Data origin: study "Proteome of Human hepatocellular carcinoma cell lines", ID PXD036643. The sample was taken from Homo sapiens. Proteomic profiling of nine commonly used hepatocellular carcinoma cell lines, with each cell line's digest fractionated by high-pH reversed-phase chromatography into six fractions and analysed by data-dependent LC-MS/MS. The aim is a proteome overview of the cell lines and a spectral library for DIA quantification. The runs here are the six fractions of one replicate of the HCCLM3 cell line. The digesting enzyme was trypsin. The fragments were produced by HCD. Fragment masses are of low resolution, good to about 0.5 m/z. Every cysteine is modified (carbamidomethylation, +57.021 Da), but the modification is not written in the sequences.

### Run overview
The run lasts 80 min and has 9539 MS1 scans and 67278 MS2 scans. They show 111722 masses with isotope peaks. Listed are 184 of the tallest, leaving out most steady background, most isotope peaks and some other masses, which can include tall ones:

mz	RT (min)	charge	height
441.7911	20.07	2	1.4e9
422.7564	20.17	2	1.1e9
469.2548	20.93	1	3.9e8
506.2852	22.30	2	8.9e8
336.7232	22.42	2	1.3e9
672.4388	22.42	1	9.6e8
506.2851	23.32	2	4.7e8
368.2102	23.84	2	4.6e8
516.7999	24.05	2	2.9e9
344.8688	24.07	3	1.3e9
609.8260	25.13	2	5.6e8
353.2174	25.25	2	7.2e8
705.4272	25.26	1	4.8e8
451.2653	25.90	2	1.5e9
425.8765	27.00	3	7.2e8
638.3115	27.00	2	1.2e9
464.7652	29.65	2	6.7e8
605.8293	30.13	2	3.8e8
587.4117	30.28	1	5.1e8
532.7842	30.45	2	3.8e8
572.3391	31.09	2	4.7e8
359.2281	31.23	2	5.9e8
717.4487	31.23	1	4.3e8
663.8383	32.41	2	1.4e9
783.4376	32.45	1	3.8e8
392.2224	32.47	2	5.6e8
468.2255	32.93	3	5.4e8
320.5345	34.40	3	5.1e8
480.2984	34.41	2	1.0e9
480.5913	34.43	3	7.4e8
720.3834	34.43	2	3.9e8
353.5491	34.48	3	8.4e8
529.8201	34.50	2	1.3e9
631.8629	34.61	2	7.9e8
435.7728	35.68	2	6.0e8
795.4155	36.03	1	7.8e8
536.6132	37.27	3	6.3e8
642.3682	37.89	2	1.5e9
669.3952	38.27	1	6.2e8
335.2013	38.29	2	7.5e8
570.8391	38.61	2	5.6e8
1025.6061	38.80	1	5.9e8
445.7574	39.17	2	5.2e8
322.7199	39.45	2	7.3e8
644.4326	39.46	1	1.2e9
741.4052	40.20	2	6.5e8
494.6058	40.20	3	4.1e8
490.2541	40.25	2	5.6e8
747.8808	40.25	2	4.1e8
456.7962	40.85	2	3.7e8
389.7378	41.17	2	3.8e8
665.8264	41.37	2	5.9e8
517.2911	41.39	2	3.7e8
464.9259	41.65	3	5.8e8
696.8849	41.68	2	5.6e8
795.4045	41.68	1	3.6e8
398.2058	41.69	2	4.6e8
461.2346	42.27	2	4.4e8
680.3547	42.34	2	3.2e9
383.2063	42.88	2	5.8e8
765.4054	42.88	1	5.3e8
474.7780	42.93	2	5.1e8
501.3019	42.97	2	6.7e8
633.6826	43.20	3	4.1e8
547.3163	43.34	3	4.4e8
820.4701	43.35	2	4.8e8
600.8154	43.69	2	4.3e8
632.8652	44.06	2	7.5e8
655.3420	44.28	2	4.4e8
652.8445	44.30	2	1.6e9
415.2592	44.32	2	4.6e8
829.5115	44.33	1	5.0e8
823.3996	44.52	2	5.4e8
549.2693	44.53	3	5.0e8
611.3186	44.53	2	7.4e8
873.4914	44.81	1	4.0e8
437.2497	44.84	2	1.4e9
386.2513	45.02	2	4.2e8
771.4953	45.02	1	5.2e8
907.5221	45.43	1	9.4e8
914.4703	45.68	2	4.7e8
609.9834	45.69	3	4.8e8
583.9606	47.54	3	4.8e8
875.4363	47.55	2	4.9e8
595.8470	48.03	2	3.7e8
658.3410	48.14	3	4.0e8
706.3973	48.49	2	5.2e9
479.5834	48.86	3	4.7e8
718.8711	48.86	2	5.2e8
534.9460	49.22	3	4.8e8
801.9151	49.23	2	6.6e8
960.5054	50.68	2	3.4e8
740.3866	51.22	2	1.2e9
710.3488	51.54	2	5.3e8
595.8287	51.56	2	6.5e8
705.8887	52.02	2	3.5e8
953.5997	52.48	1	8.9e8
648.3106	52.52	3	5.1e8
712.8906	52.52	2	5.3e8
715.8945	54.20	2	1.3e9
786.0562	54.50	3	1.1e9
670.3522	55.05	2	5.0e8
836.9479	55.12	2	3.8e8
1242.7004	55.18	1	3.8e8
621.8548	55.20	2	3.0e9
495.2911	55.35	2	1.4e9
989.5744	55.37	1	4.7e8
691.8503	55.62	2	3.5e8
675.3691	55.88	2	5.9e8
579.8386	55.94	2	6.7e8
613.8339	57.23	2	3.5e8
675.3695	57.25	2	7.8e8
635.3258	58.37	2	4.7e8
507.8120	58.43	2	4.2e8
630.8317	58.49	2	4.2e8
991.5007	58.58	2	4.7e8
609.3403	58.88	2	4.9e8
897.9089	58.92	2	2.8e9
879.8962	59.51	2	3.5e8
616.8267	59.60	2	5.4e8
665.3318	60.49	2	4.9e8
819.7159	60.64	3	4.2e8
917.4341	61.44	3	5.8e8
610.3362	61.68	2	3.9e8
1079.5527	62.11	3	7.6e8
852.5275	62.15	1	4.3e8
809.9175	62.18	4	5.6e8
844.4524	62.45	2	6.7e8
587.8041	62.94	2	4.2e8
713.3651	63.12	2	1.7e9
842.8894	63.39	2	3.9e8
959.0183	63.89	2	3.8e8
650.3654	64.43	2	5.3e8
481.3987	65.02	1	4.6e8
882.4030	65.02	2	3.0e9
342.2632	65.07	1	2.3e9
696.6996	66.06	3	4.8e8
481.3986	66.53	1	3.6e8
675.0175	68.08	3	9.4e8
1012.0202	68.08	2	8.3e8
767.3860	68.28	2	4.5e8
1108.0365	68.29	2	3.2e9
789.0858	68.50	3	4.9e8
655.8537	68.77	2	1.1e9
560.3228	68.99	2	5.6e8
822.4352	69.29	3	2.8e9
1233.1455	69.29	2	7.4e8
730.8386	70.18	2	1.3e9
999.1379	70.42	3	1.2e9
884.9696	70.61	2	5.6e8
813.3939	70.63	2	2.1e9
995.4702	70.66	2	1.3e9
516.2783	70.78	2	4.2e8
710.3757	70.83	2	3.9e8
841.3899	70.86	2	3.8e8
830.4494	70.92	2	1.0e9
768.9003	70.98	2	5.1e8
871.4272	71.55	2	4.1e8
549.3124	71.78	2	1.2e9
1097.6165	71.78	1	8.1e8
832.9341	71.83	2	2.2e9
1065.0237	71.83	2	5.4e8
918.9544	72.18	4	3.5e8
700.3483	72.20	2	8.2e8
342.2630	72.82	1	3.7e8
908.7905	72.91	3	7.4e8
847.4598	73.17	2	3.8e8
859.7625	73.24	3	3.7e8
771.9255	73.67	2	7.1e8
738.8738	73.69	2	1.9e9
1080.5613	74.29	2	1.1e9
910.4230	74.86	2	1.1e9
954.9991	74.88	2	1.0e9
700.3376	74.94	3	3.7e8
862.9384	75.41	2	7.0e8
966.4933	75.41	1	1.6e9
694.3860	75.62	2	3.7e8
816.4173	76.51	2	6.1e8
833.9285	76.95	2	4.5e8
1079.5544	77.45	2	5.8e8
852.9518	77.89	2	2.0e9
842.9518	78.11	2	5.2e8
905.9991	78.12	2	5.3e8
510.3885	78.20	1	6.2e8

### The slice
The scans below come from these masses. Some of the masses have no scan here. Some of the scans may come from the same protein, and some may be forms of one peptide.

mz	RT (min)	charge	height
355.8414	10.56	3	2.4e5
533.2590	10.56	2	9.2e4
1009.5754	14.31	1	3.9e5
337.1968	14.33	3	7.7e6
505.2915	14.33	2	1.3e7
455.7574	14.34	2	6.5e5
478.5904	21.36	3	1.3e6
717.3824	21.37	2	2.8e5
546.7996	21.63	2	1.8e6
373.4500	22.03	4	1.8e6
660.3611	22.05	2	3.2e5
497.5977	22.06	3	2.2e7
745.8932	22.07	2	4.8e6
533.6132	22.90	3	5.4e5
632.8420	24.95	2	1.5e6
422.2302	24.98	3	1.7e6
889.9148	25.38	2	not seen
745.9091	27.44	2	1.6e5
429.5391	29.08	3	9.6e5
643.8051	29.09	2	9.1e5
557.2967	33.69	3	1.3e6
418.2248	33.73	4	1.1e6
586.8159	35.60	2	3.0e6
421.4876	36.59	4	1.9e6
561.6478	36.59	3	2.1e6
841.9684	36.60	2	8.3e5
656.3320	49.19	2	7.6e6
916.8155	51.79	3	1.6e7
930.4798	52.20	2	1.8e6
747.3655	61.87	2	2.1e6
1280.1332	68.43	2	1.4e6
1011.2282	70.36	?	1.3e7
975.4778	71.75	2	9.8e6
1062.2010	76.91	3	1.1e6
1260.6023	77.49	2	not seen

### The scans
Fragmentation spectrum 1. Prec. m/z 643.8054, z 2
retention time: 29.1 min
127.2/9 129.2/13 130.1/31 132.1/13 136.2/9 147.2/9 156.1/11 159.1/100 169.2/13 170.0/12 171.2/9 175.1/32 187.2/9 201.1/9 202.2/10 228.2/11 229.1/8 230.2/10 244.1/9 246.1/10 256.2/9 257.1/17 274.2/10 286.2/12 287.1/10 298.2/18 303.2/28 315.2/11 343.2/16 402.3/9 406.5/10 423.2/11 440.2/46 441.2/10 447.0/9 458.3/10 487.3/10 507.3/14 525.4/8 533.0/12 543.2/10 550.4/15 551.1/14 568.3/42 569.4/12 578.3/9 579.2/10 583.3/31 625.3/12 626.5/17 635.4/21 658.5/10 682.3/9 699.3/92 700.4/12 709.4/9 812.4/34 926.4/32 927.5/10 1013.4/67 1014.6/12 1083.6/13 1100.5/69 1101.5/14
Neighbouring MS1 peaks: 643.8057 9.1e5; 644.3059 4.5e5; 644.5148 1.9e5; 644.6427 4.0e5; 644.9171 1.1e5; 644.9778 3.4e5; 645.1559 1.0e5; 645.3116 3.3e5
Matched peaks:
175.1	y1
303.2	y2
440.2	y3
568.3	y4
699.3	y5
812.4	y6
926.4	y7
1013.4	y8
507.3	y8++
1100.5	y9
274.2	b2
286.2	y2-NH3
423.2	y3-NH3
256.2	b2-H2O
343.2	b3-H2O
246.1	a2
441.2	y3 isotope
569.4	y4 isotope
700.4	y5 isotope
927.5	y7 isotope
1014.6	y8 isotope
1101.5	y9 isotope
First choice: WSSNLMQHQR
Confidence in the match: very strong, 99%
Could also be: n/a

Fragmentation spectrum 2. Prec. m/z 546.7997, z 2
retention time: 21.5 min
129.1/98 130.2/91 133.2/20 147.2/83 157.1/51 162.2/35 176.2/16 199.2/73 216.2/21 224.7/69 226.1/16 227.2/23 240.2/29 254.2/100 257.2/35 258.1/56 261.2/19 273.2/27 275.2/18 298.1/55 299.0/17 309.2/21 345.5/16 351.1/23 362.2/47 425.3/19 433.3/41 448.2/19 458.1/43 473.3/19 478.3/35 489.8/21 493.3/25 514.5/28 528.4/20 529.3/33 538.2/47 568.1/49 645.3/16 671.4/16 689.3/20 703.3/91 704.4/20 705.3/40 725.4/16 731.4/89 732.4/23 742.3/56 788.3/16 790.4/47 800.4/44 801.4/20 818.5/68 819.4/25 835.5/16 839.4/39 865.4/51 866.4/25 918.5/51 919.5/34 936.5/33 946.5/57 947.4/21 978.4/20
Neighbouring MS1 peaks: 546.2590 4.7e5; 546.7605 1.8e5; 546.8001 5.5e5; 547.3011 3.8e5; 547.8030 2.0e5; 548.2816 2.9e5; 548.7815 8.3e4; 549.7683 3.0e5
Matched peaks:
147.2	y1
275.2	y2
362.2	y3
645.3	y5
742.3	y6
839.4	y7
936.5	y8
254.2	b2
351.1	b3
448.2	b4
273.2	b5++
731.4	b6
818.5	b7
946.5	b8
257.2	y2-H2O
800.4	b7-H2O
129.1	a1
226.1	a2
538.2	precursor-H2O++
732.4	b6 isotope
819.4	b7 isotope
947.4	b8 isotope
First choice: RPPPPWSQK
Confidence in the match: very strong, 99%
Could also be: n/a

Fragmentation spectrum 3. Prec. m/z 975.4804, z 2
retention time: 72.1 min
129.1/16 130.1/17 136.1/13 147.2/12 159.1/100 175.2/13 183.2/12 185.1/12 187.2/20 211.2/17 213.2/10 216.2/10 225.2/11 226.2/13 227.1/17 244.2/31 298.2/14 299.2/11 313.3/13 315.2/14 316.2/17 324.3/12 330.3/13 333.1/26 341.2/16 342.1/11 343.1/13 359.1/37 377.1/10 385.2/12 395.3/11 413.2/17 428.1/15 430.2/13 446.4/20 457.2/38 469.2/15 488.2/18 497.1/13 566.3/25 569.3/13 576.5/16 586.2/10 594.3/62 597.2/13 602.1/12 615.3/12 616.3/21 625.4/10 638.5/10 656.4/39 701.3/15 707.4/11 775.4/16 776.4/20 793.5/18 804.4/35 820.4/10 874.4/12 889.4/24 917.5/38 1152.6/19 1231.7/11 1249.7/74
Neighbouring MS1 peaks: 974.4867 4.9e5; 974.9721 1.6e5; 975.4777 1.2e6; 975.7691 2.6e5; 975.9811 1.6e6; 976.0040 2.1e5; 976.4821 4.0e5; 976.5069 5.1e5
Matched peaks:
147.2	y1
333.1	y2
446.4	y3
656.4	y5
793.5	y6
1152.6	y9
1249.7	y10
625.4	y10++
889.4	y14++
359.1	b3
488.2	b4
602.1	b5
701.3	b6
129.1	y1-H2O
130.1	y1-NH3
315.2	y2-H2O
316.2	y2-NH3
775.4	y6-H2O
1231.7	y10-H2O
341.2	b3-H2O
159.1	W immonium
First choice: DGWENVPPFDHPLIWK
Confidence in the match: very strong, 99%
Could also be: n/a

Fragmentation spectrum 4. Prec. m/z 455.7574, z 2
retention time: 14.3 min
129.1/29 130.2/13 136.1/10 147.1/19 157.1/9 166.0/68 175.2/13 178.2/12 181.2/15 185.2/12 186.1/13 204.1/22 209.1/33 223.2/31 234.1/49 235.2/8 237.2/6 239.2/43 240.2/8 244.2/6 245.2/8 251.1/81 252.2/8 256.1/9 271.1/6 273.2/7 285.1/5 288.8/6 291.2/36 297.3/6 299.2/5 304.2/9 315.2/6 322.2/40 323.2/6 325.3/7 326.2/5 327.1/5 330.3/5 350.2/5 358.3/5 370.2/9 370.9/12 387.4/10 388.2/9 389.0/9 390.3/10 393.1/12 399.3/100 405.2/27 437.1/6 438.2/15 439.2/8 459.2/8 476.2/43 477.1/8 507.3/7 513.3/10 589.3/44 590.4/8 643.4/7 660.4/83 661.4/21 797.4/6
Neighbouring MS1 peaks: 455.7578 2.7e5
Matched peaks:
147.1	y1
204.1	y2
291.2	y3
405.2	y4
476.2	y5
589.3	y6
660.4	y7
797.4	y8
399.3	y8++
251.1	b2
322.2	b3
129.1	y1-H2O
186.1	y2-H2O
273.2	y3-H2O
459.2	y5-NH3
643.4	y7-NH3
304.2	b3-H2O
223.2	a2
477.1	y5 isotope
590.4	y6 isotope
661.4	y7 isotope
First choice: IHAIANSGK
Confidence in the match: very strong, 99%
Could also be: n/a

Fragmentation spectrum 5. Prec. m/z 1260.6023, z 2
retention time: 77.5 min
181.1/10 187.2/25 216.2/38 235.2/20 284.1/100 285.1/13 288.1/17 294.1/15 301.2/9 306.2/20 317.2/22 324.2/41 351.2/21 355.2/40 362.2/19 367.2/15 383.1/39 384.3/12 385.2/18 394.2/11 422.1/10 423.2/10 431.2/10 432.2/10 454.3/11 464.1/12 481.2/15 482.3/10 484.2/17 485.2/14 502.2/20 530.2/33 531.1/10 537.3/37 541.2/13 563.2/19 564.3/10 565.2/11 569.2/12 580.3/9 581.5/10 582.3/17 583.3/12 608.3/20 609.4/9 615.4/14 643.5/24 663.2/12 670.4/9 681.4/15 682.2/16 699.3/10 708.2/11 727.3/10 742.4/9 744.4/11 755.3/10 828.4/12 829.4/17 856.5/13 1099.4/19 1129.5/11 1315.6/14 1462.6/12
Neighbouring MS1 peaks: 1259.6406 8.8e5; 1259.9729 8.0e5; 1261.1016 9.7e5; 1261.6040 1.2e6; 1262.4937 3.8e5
Matched peaks:
187.2	y2
324.2	y3
423.2	y4
537.3	y6
608.3	y7
755.3	y8
856.5	y9
1315.6	y13
1462.6	y14
216.2	b2
317.2	b3
699.3	b7
306.2	y3-H2O
582.3	b6-H2O
681.4	b7-H2O
828.4	b8-H2O
829.4	b8-NH3
609.4	y7 isotope
First choice: TNTPADVFIVFTDNETFAGGVHPA
Confidence in the match: very strong, 99%
Could also be: n/a

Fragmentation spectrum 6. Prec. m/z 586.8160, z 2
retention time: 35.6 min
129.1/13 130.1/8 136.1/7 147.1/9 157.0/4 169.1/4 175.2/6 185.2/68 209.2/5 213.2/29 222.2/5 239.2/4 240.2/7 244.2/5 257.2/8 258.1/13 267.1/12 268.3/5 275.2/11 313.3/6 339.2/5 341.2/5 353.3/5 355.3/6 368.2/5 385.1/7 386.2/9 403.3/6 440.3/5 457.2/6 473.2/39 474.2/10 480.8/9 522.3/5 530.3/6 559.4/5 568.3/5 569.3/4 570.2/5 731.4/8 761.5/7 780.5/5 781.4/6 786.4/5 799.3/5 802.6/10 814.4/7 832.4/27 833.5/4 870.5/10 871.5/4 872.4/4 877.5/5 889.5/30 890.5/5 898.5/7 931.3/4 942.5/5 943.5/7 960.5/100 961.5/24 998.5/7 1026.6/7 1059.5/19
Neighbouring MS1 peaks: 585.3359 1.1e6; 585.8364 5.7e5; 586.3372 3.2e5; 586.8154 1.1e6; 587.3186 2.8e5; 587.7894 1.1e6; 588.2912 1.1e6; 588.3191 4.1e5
Matched peaks:
147.1	y1
275.2	y2
731.4	y6
1059.5	y9
530.3	y9++
185.2	b2
313.3	b3
570.2	b5
898.5	b8
1026.6	b9
129.1	y1-H2O
257.2	y2-H2O
258.1	y2-NH3
457.2	y4-NH3
870.5	a8
998.5	a9
First choice: LAKEQEQAQK
Confidence in the match: very strong, 99%
Could also be: n/a

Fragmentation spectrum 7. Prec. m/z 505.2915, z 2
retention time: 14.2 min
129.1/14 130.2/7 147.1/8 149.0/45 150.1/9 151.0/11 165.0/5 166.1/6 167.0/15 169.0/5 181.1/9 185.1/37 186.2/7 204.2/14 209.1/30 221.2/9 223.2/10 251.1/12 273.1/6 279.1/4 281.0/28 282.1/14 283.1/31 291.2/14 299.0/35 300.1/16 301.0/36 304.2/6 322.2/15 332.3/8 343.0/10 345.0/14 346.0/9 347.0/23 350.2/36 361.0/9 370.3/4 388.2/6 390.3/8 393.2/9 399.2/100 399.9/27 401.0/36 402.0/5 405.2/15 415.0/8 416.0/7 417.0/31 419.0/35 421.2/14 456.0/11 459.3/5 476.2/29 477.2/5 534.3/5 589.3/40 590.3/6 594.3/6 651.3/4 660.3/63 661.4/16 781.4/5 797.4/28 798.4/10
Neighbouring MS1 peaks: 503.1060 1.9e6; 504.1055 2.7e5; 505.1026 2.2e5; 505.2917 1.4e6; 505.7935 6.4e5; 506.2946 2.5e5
Against scan 4, the neutral mass is about 99.07 Da heavier. The two peak together, so the shorter may have broken off the longer in the ion source. Shared peaks include that scan's y2, y3, y4, y5, y6, y7, y8 and y8++. Moved by the same mass: that scan's b2 to 350.2 (b3 here), b3 to 421.2 (b4 here).
Matched peaks:
147.1	y1
204.2	y2
291.2	y3
405.2	y4
476.2	y5
589.3	y6
660.3	y7
797.4	y8
399.2	y8++
456.0	y9++
350.2	b3
421.2	b4
534.3	b5
129.1	y1-H2O
273.1	y3-H2O
388.2	y4-NH3
332.3	b3-H2O
185.1	a2
322.2	a3
393.2	a4
477.2	y5 isotope
590.3	y6 isotope
661.4	y7 isotope
798.4	y8 isotope
First choice: VIHAIANSGK
Confidence in the match: very strong, 99%
Could also be: n/a

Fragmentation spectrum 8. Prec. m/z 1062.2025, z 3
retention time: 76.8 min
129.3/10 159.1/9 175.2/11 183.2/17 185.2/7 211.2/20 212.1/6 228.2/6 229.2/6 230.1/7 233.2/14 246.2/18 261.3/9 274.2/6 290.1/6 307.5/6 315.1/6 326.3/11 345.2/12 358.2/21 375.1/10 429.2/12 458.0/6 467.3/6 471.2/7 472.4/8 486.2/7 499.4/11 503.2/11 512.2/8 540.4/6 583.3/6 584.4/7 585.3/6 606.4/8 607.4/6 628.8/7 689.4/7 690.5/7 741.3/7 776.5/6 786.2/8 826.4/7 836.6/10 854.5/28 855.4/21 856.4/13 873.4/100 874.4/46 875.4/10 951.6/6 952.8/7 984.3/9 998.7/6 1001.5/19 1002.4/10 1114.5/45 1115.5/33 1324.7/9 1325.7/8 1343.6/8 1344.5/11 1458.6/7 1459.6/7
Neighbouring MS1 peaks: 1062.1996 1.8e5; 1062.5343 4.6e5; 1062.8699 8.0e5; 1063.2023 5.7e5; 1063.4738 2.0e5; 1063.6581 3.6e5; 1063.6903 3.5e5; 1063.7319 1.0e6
Matched peaks:
175.2	y1
246.2	y2
375.1	y3
503.2	y4
689.4	y5
345.2	y5++
776.5	y6
873.4	y7
1001.5	y8
1343.6	y11
1458.6	y12
583.3	b5
741.3	b7
854.5	b8
951.6	b9
606.4	b11++
1324.7	b12
358.2	y3-NH3
486.2	y4-NH3
1114.5	y9 or b10
159.1	W immonium
874.4	y7 isotope
1002.4	y8 isotope
1325.7	b12 isotope
1459.6	y12 isotope
First choice: KPVEEGTLPYPIFAAIDNDLQPSWQEAR
Confidence in the match: very strong, 99%
Could also be: n/a

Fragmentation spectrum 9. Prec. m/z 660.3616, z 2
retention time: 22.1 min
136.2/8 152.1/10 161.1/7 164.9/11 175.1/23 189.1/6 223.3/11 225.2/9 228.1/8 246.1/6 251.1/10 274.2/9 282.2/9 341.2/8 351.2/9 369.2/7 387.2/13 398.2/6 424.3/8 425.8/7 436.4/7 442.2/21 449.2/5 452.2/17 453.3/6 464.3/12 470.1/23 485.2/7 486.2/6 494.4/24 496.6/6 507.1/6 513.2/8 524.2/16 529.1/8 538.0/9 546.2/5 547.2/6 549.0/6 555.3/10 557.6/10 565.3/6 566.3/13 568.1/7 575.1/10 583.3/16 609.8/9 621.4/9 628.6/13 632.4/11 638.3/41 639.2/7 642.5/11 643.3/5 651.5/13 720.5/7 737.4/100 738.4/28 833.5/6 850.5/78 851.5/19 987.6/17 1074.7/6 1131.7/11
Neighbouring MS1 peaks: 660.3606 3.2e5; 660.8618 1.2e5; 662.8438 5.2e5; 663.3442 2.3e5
Matched peaks:
175.1	y1
274.2	y2
387.2	y3
524.2	y4
638.3	y5
737.4	y6
850.5	y7
425.8	y7++
987.6	y8
494.4	y8++
1074.7	y9
538.0	y9++
1131.7	y10
566.3	y10++
609.8	y11++
189.1	b2
246.1	b3
470.1	b5
583.3	b6
720.5	y6-NH3
833.5	y7-NH3
228.1	b3-H2O
452.2	b5-H2O
565.3	b6-H2O
161.1	a2
442.2	a5
651.5	precursor-H2O++
453.3	b5-H2O isotope
639.2	y5 isotope
738.4	y6 isotope
851.5	y7 isotope
First choice: TSGSHIVNHLVR
Confidence in the match: very strong, 99%
Could also be: n/a

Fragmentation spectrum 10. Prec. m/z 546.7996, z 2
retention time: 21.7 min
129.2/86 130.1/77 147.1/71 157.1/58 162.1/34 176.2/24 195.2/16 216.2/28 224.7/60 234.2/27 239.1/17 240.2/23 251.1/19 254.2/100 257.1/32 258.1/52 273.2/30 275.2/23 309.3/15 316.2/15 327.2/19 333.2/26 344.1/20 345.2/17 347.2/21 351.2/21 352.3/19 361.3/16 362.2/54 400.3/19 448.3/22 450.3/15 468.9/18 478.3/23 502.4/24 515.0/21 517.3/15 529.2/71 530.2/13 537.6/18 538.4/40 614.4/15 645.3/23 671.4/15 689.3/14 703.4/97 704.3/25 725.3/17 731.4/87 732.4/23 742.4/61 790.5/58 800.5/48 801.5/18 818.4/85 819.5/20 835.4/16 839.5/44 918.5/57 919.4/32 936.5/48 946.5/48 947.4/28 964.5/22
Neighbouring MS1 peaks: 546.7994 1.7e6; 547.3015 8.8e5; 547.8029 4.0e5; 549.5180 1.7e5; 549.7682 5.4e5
Same precursor as scan 2 and at about the same time. Recurring here: scan 2's b8, y1, y2, y3, y5, y6, y7 and y8.
Matched peaks:
147.1	y1
275.2	y2
362.2	y3
645.3	y5
742.4	y6
839.5	y7
936.5	y8
468.9	y8++
254.2	b2
351.2	b3
448.3	b4
224.7	b4++
731.4	b6
818.4	b7
946.5	b8
257.1	y2-H2O
725.3	y6-NH3
333.2	b3-H2O
129.2	a1 or y1-H2O
732.4	b6 isotope
819.5	b7 isotope
947.4	b8 isotope
First choice: RPPPPWSQK
Confidence in the match: very strong, 99%
Could also be: n/a

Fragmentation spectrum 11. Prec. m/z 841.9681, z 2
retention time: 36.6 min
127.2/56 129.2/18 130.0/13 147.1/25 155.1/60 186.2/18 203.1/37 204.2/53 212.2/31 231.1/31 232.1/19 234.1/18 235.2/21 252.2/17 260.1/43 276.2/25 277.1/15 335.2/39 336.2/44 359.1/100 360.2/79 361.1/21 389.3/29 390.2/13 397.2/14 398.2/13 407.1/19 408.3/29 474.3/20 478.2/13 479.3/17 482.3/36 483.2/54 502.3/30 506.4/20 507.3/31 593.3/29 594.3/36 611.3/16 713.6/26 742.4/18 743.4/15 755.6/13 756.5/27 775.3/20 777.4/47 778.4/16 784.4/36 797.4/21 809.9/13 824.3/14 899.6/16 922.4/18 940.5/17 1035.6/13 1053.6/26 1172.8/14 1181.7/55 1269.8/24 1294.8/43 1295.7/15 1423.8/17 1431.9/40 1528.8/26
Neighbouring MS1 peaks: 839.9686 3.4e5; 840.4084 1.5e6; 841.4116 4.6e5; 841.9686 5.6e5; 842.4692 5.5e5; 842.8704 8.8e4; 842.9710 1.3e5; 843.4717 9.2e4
Matched peaks:
147.1	y1
260.1	y2
784.4	y7
940.5	y8
1053.6	y9
1181.7	y10
1294.8	y11
1431.9	y12
1528.8	y13
155.1	b2
252.2	b3
389.3	b4
502.3	b5
899.6	b8
1423.8	b13
129.2	y1-H2O
1035.6	y9-H2O
234.1	b3-H2O
235.2	b3-NH3
127.2	a2
474.3	a5
1295.7	y11 isotope
First choice: GPPHLQIRPPSQDLK
Confidence in the match: very strong, 99%
Could also be: n/a

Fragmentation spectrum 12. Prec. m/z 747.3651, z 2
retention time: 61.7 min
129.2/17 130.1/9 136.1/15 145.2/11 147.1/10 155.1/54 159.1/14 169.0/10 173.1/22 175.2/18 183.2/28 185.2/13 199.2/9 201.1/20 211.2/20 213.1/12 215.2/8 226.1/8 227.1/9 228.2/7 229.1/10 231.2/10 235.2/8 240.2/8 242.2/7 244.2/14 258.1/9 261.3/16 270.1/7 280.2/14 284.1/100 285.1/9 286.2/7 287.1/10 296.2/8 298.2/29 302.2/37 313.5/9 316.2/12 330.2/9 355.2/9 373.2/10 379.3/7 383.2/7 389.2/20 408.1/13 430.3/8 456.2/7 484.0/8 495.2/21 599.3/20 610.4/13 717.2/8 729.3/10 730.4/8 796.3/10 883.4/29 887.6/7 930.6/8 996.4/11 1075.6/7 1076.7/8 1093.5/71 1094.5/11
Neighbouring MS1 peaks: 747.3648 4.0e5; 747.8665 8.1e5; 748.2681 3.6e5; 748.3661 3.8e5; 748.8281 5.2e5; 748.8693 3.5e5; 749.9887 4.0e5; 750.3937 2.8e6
Matched peaks:
147.1	y1
261.3	y2
408.1	y3
495.2	y4
610.4	y5
796.3	y6
883.4	y7
996.4	y8
1093.5	y9
173.1	b2
302.2	b3
1075.6	y9-H2O
155.1	b2-H2O
284.1	b3-H2O
383.2	b4-H2O
145.2	a2
373.2	a4
159.1	W immonium
1094.5	y9 isotope
First choice: ATEVPLSWDSFNK
Confidence in the match: very strong, 99%
Could also be: n/a

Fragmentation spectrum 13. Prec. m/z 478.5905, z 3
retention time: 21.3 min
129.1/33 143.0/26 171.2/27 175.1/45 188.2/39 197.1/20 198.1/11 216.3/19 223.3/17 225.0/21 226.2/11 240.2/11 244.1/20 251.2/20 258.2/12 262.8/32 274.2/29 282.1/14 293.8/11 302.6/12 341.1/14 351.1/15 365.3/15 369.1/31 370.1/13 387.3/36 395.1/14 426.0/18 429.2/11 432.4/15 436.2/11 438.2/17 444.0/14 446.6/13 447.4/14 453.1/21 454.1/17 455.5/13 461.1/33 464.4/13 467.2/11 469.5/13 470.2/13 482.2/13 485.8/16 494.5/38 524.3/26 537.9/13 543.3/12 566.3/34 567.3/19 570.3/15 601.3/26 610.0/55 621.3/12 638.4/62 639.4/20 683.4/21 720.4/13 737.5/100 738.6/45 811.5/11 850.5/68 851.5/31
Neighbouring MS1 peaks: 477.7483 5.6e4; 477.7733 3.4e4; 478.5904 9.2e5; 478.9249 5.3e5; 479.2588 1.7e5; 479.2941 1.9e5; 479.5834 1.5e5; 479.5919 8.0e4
Relative to scan 9, the neutral mass is about 114.04 Da heavier. Shared peaks include scan 9's y5, y6, y7, y7++, y8++, y9++, y10++ and y11++.
Matched peaks:
175.1	y1
274.2	y2
387.3	y3
524.3	y4
262.8	y4++
638.4	y5
737.5	y6
369.1	y6++
850.5	y7
426.0	y7++
494.5	y8++
537.9	y9++
566.3	y10++
610.0	y11++
720.4	y6-NH3
429.2	b5-H2O
188.2	a2
621.3	y5-NH3 or b12-H2O++
639.4	y5 isotope
738.6	y6 isotope
851.5	y7 isotope
First choice: NTSGSHIVNHLVR
Confidence in the match: very strong, 99%
Could also be: n/a

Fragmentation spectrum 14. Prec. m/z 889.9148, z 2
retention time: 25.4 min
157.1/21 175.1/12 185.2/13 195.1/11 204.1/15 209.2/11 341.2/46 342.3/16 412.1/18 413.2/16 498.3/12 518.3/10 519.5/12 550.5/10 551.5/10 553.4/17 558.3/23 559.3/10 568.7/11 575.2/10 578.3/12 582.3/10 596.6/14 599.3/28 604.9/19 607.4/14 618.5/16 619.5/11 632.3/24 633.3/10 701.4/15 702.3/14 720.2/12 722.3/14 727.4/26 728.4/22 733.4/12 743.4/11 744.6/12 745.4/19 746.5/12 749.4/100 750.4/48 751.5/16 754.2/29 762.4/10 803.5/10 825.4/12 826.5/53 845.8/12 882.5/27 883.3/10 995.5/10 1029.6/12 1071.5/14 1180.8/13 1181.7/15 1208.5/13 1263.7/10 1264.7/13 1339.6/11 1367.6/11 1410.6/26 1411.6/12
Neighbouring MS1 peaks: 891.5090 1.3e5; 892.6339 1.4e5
Matched peaks:
175.1	y1
550.5	y4
607.4	y5
882.5	y7
825.4	y15++
157.1	y1-H2O
1339.6	b13-H2O
883.3	y7 isotope
First choice: QAVNKAVANM(ox)QGEMDR with an M+1 precursor
Confidence in the match: very weak, 15%
Could also be: QAVNKAVANMQGEM(ox)DR with an M+1 precursor [very weak, 10%]
The site of the modification is ambiguous.

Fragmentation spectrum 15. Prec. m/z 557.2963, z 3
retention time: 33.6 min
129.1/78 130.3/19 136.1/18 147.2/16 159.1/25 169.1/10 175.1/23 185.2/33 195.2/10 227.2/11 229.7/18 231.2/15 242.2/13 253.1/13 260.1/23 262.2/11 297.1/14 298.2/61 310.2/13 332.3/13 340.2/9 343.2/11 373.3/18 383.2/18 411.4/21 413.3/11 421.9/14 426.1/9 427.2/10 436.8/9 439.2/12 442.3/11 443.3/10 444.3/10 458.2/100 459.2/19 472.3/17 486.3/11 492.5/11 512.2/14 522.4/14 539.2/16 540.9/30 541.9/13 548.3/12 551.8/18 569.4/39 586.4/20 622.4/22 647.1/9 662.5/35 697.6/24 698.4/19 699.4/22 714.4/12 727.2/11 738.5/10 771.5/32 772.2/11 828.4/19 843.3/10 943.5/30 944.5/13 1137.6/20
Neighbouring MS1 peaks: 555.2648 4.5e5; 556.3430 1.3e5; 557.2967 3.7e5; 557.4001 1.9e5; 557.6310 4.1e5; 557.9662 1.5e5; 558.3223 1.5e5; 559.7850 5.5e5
Matched peaks:
175.1	y1
262.2	y2
458.2	y4
229.7	y4++
586.4	y5
828.4	y7
943.5	y8
472.3	y8++
540.9	y9++
1137.6	y10
569.4	y10++
662.5	y11++
771.5	y13++
421.9	b7++
486.3	b8++
343.2	y3-H2O
699.4	y6 or a6
159.1	W immonium
459.2	y4 isotope
944.5	y8 isotope
First choice: KFAWGHDELKPVSR
Confidence in the match: very strong, 99%
Could also be: n/a

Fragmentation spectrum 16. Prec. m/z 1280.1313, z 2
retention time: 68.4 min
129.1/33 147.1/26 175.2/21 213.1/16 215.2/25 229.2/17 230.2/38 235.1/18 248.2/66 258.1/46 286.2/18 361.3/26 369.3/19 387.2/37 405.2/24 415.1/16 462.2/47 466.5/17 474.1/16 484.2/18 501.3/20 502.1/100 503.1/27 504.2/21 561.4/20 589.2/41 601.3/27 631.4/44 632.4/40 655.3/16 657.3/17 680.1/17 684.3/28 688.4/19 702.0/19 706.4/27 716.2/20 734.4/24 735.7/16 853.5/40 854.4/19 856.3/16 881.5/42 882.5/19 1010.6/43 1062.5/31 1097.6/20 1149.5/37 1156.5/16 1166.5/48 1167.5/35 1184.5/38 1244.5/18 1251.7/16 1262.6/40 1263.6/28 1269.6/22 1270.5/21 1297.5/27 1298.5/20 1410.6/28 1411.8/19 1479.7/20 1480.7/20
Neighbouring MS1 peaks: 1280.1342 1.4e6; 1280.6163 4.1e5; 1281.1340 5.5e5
Matched peaks:
147.1	y1
248.2	y2
361.3	y3
462.2	y4
561.4	y5
1062.5	y9
1149.5	y10
1262.6	y11
688.4	y12++
229.2	b2
734.4	b7
881.5	b8
1010.6	b9
1097.6	b10
1184.5	b11
1297.5	b12
1410.6	b13
129.1	y1-H2O
1244.5	y11-H2O
716.2	b7-H2O
1479.7	b14-H2O
706.4	a7
1269.6	a12
1156.5	b21++ or a11
1166.5	b11-H2O or y21++
882.5	b8 isotope
1263.6	y11 isotope
1298.5	b12 isotope
1411.8	b13 isotope
First choice: LDLTGPHFESSILSPCEDVTLTK
Confidence in the match: very strong, 99%
Could also be: n/a

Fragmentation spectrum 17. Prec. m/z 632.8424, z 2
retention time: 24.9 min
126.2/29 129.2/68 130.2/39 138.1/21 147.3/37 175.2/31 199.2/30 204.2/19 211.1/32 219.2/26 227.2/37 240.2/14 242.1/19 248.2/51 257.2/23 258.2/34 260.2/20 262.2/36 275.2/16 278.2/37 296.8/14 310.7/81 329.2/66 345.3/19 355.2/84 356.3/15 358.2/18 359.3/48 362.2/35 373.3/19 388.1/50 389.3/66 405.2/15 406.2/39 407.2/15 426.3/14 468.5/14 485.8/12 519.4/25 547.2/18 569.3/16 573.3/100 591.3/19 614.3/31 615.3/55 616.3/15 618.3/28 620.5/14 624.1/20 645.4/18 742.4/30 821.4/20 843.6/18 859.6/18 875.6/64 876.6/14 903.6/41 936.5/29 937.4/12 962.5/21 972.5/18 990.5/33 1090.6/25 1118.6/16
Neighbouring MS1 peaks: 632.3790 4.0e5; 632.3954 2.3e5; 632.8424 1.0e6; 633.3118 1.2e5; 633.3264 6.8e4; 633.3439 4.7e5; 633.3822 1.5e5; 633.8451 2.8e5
Relative to scan 2, the neutral mass is about 172.09 Da heavier. The peaks in common include scan 2's y1, y2, y3, y5, y6 and y8. Shifted by that mass, divided by the ion's charge: scan 2's b2 to 426.3 (b4 here), b4 to 620.5 (b6 here), b5++ to 359.3 (b7++ here), b6 to 903.6 (b8 here), b7 to 990.5 (b9 here).
Matched peaks:
147.3	y1
275.2	y2
362.2	y3
645.4	y5
742.4	y6
936.5	y8
329.2	b3
426.3	b4
262.2	b5++
620.5	b6
310.7	b6++
359.3	b7++
903.6	b8
990.5	b9
1118.6	b10
129.2	y1-H2O
257.2	y2-H2O
345.3	y3-NH3
972.5	b9-H2O
962.5	a9
1090.6	a10
624.1	precursor-H2O++
937.4	y8 isotope
First choice: TARPPPPWSQK
Confidence in the match: very strong, 99%
Could also be: n/a

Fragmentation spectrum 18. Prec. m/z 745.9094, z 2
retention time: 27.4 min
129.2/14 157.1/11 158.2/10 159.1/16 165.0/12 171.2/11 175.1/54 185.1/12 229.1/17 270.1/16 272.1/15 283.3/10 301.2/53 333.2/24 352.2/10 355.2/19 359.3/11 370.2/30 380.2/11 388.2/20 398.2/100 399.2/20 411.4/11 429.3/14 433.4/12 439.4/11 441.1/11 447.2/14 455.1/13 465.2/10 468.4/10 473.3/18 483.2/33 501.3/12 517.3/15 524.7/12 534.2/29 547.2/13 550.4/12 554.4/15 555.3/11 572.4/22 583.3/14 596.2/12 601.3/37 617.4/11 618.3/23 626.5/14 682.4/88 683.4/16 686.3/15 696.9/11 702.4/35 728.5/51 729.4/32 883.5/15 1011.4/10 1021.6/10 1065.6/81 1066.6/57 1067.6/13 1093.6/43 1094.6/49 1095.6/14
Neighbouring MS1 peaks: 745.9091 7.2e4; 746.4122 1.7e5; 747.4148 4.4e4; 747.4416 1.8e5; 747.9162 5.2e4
Matched peaks:
301.2	y3
398.2	y4
1021.6	y9
171.2	b2
272.1	b3
626.5	b6
883.5	b8
1093.6	b10
129.2	y1-H2O
380.2	y4-H2O
433.4	y8++ or b8-H2O++
399.2	y4 isotope
First choice: IGTPTRPCPLPPGK
Confidence in the match: very strong, 99%
Could also be: n/a

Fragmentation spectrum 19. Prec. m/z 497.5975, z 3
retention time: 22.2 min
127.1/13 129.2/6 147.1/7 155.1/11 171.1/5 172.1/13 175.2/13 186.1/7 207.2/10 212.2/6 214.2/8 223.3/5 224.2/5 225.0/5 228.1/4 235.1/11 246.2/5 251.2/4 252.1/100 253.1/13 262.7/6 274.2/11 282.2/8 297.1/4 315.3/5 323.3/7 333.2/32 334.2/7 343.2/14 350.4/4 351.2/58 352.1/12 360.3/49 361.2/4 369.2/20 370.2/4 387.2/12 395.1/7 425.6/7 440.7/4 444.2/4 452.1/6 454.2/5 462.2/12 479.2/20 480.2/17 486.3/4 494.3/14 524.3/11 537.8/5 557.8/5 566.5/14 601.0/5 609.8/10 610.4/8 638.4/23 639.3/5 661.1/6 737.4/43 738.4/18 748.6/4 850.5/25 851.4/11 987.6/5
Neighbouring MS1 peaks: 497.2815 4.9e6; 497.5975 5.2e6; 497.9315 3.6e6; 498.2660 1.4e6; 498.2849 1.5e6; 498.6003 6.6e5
Compared with scan 13, the neutral mass is about 57.02 Da heavier. Recurring here: scan 13's y4, y4++, y5, y6, y7, y8++, y9++ and y10++.
Matched peaks:
175.2	y1
274.2	y2
387.2	y3
524.3	y4
262.7	y4++
638.4	y5
737.4	y6
850.5	y7
987.6	y8
494.3	y8++
537.8	y9++
566.5	y10++
172.1	b2
360.3	b4
155.1	b2-NH3
361.2	b4 isotope
639.3	y5 isotope
738.4	y6 isotope
851.4	y7 isotope
First choice: GNTSGSHIVNHLVR
Confidence in the match: very strong, 99%
Could also be: n/a

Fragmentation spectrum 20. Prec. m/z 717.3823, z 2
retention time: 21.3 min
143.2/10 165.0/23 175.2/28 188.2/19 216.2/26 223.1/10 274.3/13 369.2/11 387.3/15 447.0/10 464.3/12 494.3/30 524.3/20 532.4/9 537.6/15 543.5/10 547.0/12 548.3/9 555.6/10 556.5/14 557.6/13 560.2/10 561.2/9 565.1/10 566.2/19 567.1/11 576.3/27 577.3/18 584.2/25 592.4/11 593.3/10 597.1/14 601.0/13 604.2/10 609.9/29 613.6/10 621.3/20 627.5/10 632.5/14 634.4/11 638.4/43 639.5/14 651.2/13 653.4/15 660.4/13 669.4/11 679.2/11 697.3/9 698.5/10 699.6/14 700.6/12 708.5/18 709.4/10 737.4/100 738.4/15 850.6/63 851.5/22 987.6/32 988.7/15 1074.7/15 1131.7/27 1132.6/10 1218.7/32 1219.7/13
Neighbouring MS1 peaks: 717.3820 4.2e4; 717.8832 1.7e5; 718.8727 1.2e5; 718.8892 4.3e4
Same neutral mass as scan 13, in a different charge state and at about the same time. The peaks in common include scan 13's y2, y3, y4, y5, y6, y7, y8++ and y11++.
Matched peaks:
175.2	y1
274.3	y2
387.3	y3
524.3	y4
638.4	y5
737.4	y6
850.6	y7
987.6	y8
494.3	y8++
1074.7	y9
1131.7	y10
1218.7	y11
609.9	y11++
660.4	y12++
216.2	b2
584.2	b6
697.3	b7
566.2	b6-H2O
188.2	a2
669.4	a7
369.2	y3-H2O or y6++
708.5	precursor-H2O++
639.5	y5 isotope
738.4	y6 isotope
851.5	y7 isotope
988.7	y8 isotope
1132.6	y10 isotope
1219.7	y11 isotope
First choice: NTSGSHIVNHLVR
Confidence in the match: very strong, 99%
Could also be: n/a

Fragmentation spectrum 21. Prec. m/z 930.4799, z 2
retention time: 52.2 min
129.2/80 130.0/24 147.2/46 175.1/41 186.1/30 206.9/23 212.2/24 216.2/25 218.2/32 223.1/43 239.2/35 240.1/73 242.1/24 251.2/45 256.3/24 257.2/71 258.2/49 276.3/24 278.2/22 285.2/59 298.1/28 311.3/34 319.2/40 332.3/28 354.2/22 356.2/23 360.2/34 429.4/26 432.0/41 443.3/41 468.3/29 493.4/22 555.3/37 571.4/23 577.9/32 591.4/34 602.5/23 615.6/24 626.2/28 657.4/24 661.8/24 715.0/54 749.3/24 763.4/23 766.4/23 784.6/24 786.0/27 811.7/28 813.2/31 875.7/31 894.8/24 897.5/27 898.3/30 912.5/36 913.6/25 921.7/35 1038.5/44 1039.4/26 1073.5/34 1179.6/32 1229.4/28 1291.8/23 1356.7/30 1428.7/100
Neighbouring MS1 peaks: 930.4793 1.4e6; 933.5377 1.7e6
Matched peaks: no ion series assigned
First choice: no peptide assigned

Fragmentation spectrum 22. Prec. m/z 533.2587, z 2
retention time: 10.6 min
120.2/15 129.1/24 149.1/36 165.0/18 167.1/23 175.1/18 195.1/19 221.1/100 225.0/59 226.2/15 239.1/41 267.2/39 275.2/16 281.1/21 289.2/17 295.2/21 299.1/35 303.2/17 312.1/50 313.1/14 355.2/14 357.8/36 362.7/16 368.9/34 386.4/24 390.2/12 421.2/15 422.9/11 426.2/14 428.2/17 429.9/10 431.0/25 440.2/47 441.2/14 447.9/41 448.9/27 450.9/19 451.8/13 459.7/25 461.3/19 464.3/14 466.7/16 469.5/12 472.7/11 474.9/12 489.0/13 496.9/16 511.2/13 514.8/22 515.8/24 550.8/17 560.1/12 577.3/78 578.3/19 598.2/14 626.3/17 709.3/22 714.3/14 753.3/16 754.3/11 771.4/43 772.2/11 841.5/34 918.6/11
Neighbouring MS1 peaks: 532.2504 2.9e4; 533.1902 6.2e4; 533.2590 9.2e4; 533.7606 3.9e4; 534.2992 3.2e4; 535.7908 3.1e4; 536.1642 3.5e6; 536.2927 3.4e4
Matched peaks:
175.1	y1
303.2	y2
440.2	y3
577.3	y4
289.2	y4++
714.3	y5
357.8	y5++
771.4	y6
386.4	y6++
918.6	y7
459.7	y7++
295.2	b2
489.0	b4
626.3	b5
267.2	a2
441.2	y3 isotope
578.3	y4 isotope
772.2	y6 isotope
First choice: FFGHHHQR
Confidence in the match: very strong, 99%
Could also be: n/a

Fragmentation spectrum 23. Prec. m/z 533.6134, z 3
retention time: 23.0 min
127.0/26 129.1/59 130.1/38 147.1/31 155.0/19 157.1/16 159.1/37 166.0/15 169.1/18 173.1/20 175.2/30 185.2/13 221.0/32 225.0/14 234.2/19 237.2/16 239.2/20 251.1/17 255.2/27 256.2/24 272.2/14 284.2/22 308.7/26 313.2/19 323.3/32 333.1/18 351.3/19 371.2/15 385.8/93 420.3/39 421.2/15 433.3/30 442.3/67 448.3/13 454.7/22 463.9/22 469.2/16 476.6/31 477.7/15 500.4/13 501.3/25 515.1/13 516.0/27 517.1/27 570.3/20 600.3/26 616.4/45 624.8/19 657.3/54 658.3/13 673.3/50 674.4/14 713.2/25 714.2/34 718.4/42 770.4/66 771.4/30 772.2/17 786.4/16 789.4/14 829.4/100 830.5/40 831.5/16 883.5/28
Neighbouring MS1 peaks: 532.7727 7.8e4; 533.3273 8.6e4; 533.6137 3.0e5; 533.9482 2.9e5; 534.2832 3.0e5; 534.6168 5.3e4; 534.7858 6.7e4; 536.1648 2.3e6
Matched peaks:
147.1	y1
333.1	y2
420.3	y3
616.4	y5
308.7	y5++
673.3	y6
770.4	y7
385.8	y7++
714.2	y13++
476.6	y13+++
173.1	b2
351.3	b7++
829.4	b8
463.9	b9++
129.1	y1-H2O
501.3	y4-H2O
155.0	b2-H2O
159.1	W immonium
421.2	y3 isotope
674.4	y6 isotope
830.5	b8 isotope
First choice: GDSTRPSKPGPVSWK
Confidence in the match: very strong, 98%
Could also be: n/a

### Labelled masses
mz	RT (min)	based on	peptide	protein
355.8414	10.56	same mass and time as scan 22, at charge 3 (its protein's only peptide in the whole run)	FFGHHHQR	ZMYND11 (rests on one peptide)
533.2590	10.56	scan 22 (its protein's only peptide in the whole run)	FFGHHHQR	ZMYND11 (rests on one peptide)
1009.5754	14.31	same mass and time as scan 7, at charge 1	VIHAIANSGK	PARN
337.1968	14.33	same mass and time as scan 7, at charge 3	VIHAIANSGK	PARN
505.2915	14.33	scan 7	VIHAIANSGK	PARN
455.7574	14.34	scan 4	IHAIANSGK	PARN
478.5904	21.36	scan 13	NTSGSHIVNHLVR	UPF1
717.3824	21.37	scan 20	NTSGSHIVNHLVR	UPF1
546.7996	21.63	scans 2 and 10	RPPPPWSQK	SCO1
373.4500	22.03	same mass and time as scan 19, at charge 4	GNTSGSHIVNHLVR	UPF1
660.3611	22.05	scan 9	TSGSHIVNHLVR	UPF1
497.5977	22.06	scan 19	GNTSGSHIVNHLVR	UPF1
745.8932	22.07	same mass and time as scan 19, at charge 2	GNTSGSHIVNHLVR	UPF1
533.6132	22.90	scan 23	GDSTRPSKPGPVSWK	SCO1
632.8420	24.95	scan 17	TARPPPPWSQK	SCO1
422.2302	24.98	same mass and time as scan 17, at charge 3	TARPPPPWSQK	SCO1
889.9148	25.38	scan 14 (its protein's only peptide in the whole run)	QAVNKAVANM(ox)QGEMDR with an M+1 precursor (only a guess)	ZMYND11, if the peptide is right (rests on one peptide)
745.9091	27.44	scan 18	IGTPTRPCPLPPGK	EPS15
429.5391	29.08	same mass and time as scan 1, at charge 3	WSSNLMQHQR	ZNF787
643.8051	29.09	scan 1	WSSNLMQHQR	ZNF787
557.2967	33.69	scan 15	KFAWGHDELKPVSR	MAN1B1
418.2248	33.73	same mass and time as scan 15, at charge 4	KFAWGHDELKPVSR	MAN1B1
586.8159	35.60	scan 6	LAKEQEQAQK	SCYL2
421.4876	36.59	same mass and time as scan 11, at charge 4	GPPHLQIRPPSQDLK	MAN1B1
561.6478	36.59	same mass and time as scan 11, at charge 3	GPPHLQIRPPSQDLK	MAN1B1
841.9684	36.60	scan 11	GPPHLQIRPPSQDLK	MAN1B1
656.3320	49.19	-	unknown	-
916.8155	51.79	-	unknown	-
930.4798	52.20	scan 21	unknown	-
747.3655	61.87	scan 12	ATEVPLSWDSFNK	SCIN
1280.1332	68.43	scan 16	LDLTGPHFESSILSPCEDVTLTK	AHNAK2
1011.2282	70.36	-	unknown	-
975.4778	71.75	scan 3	DGWENVPPFDHPLIWK	SDSL
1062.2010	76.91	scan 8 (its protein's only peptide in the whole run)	KPVEEGTLPYPIFAAIDNDLQPSWQEAR	PLA2G4C (rests on one peptide)
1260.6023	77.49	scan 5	TNTPADVFIVFTDNETFAGGVHPA	RO60

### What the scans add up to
- Scans 2, 10, 17 and 23: 3 peptides of Protein SCO1 homolog, mitochondrial (SCO1, O75880). These scans cover residues 69-79 and 82-96 of its 301 residues.
- Scans 4 and 7: 2 peptides of Poly(A)-specific ribonuclease PARN (PARN, O95453). These scans cover residues 273-282 of its 639 residues.
- Scans 9, 13, 19 and 20: 3 peptides of Regulator of nonsense transcripts 1 (UPF1, Q92900). These scans cover residues 149-162 of its 1129 residues.
- Scans 11 and 15: 2 peptides of Endoplasmic reticulum mannosyl-oligosaccharide 1,2-alpha-mannosidase (MAN1B1, Q9UKM7). These scans cover residues 164-178 and 266-279 of its 699 residues.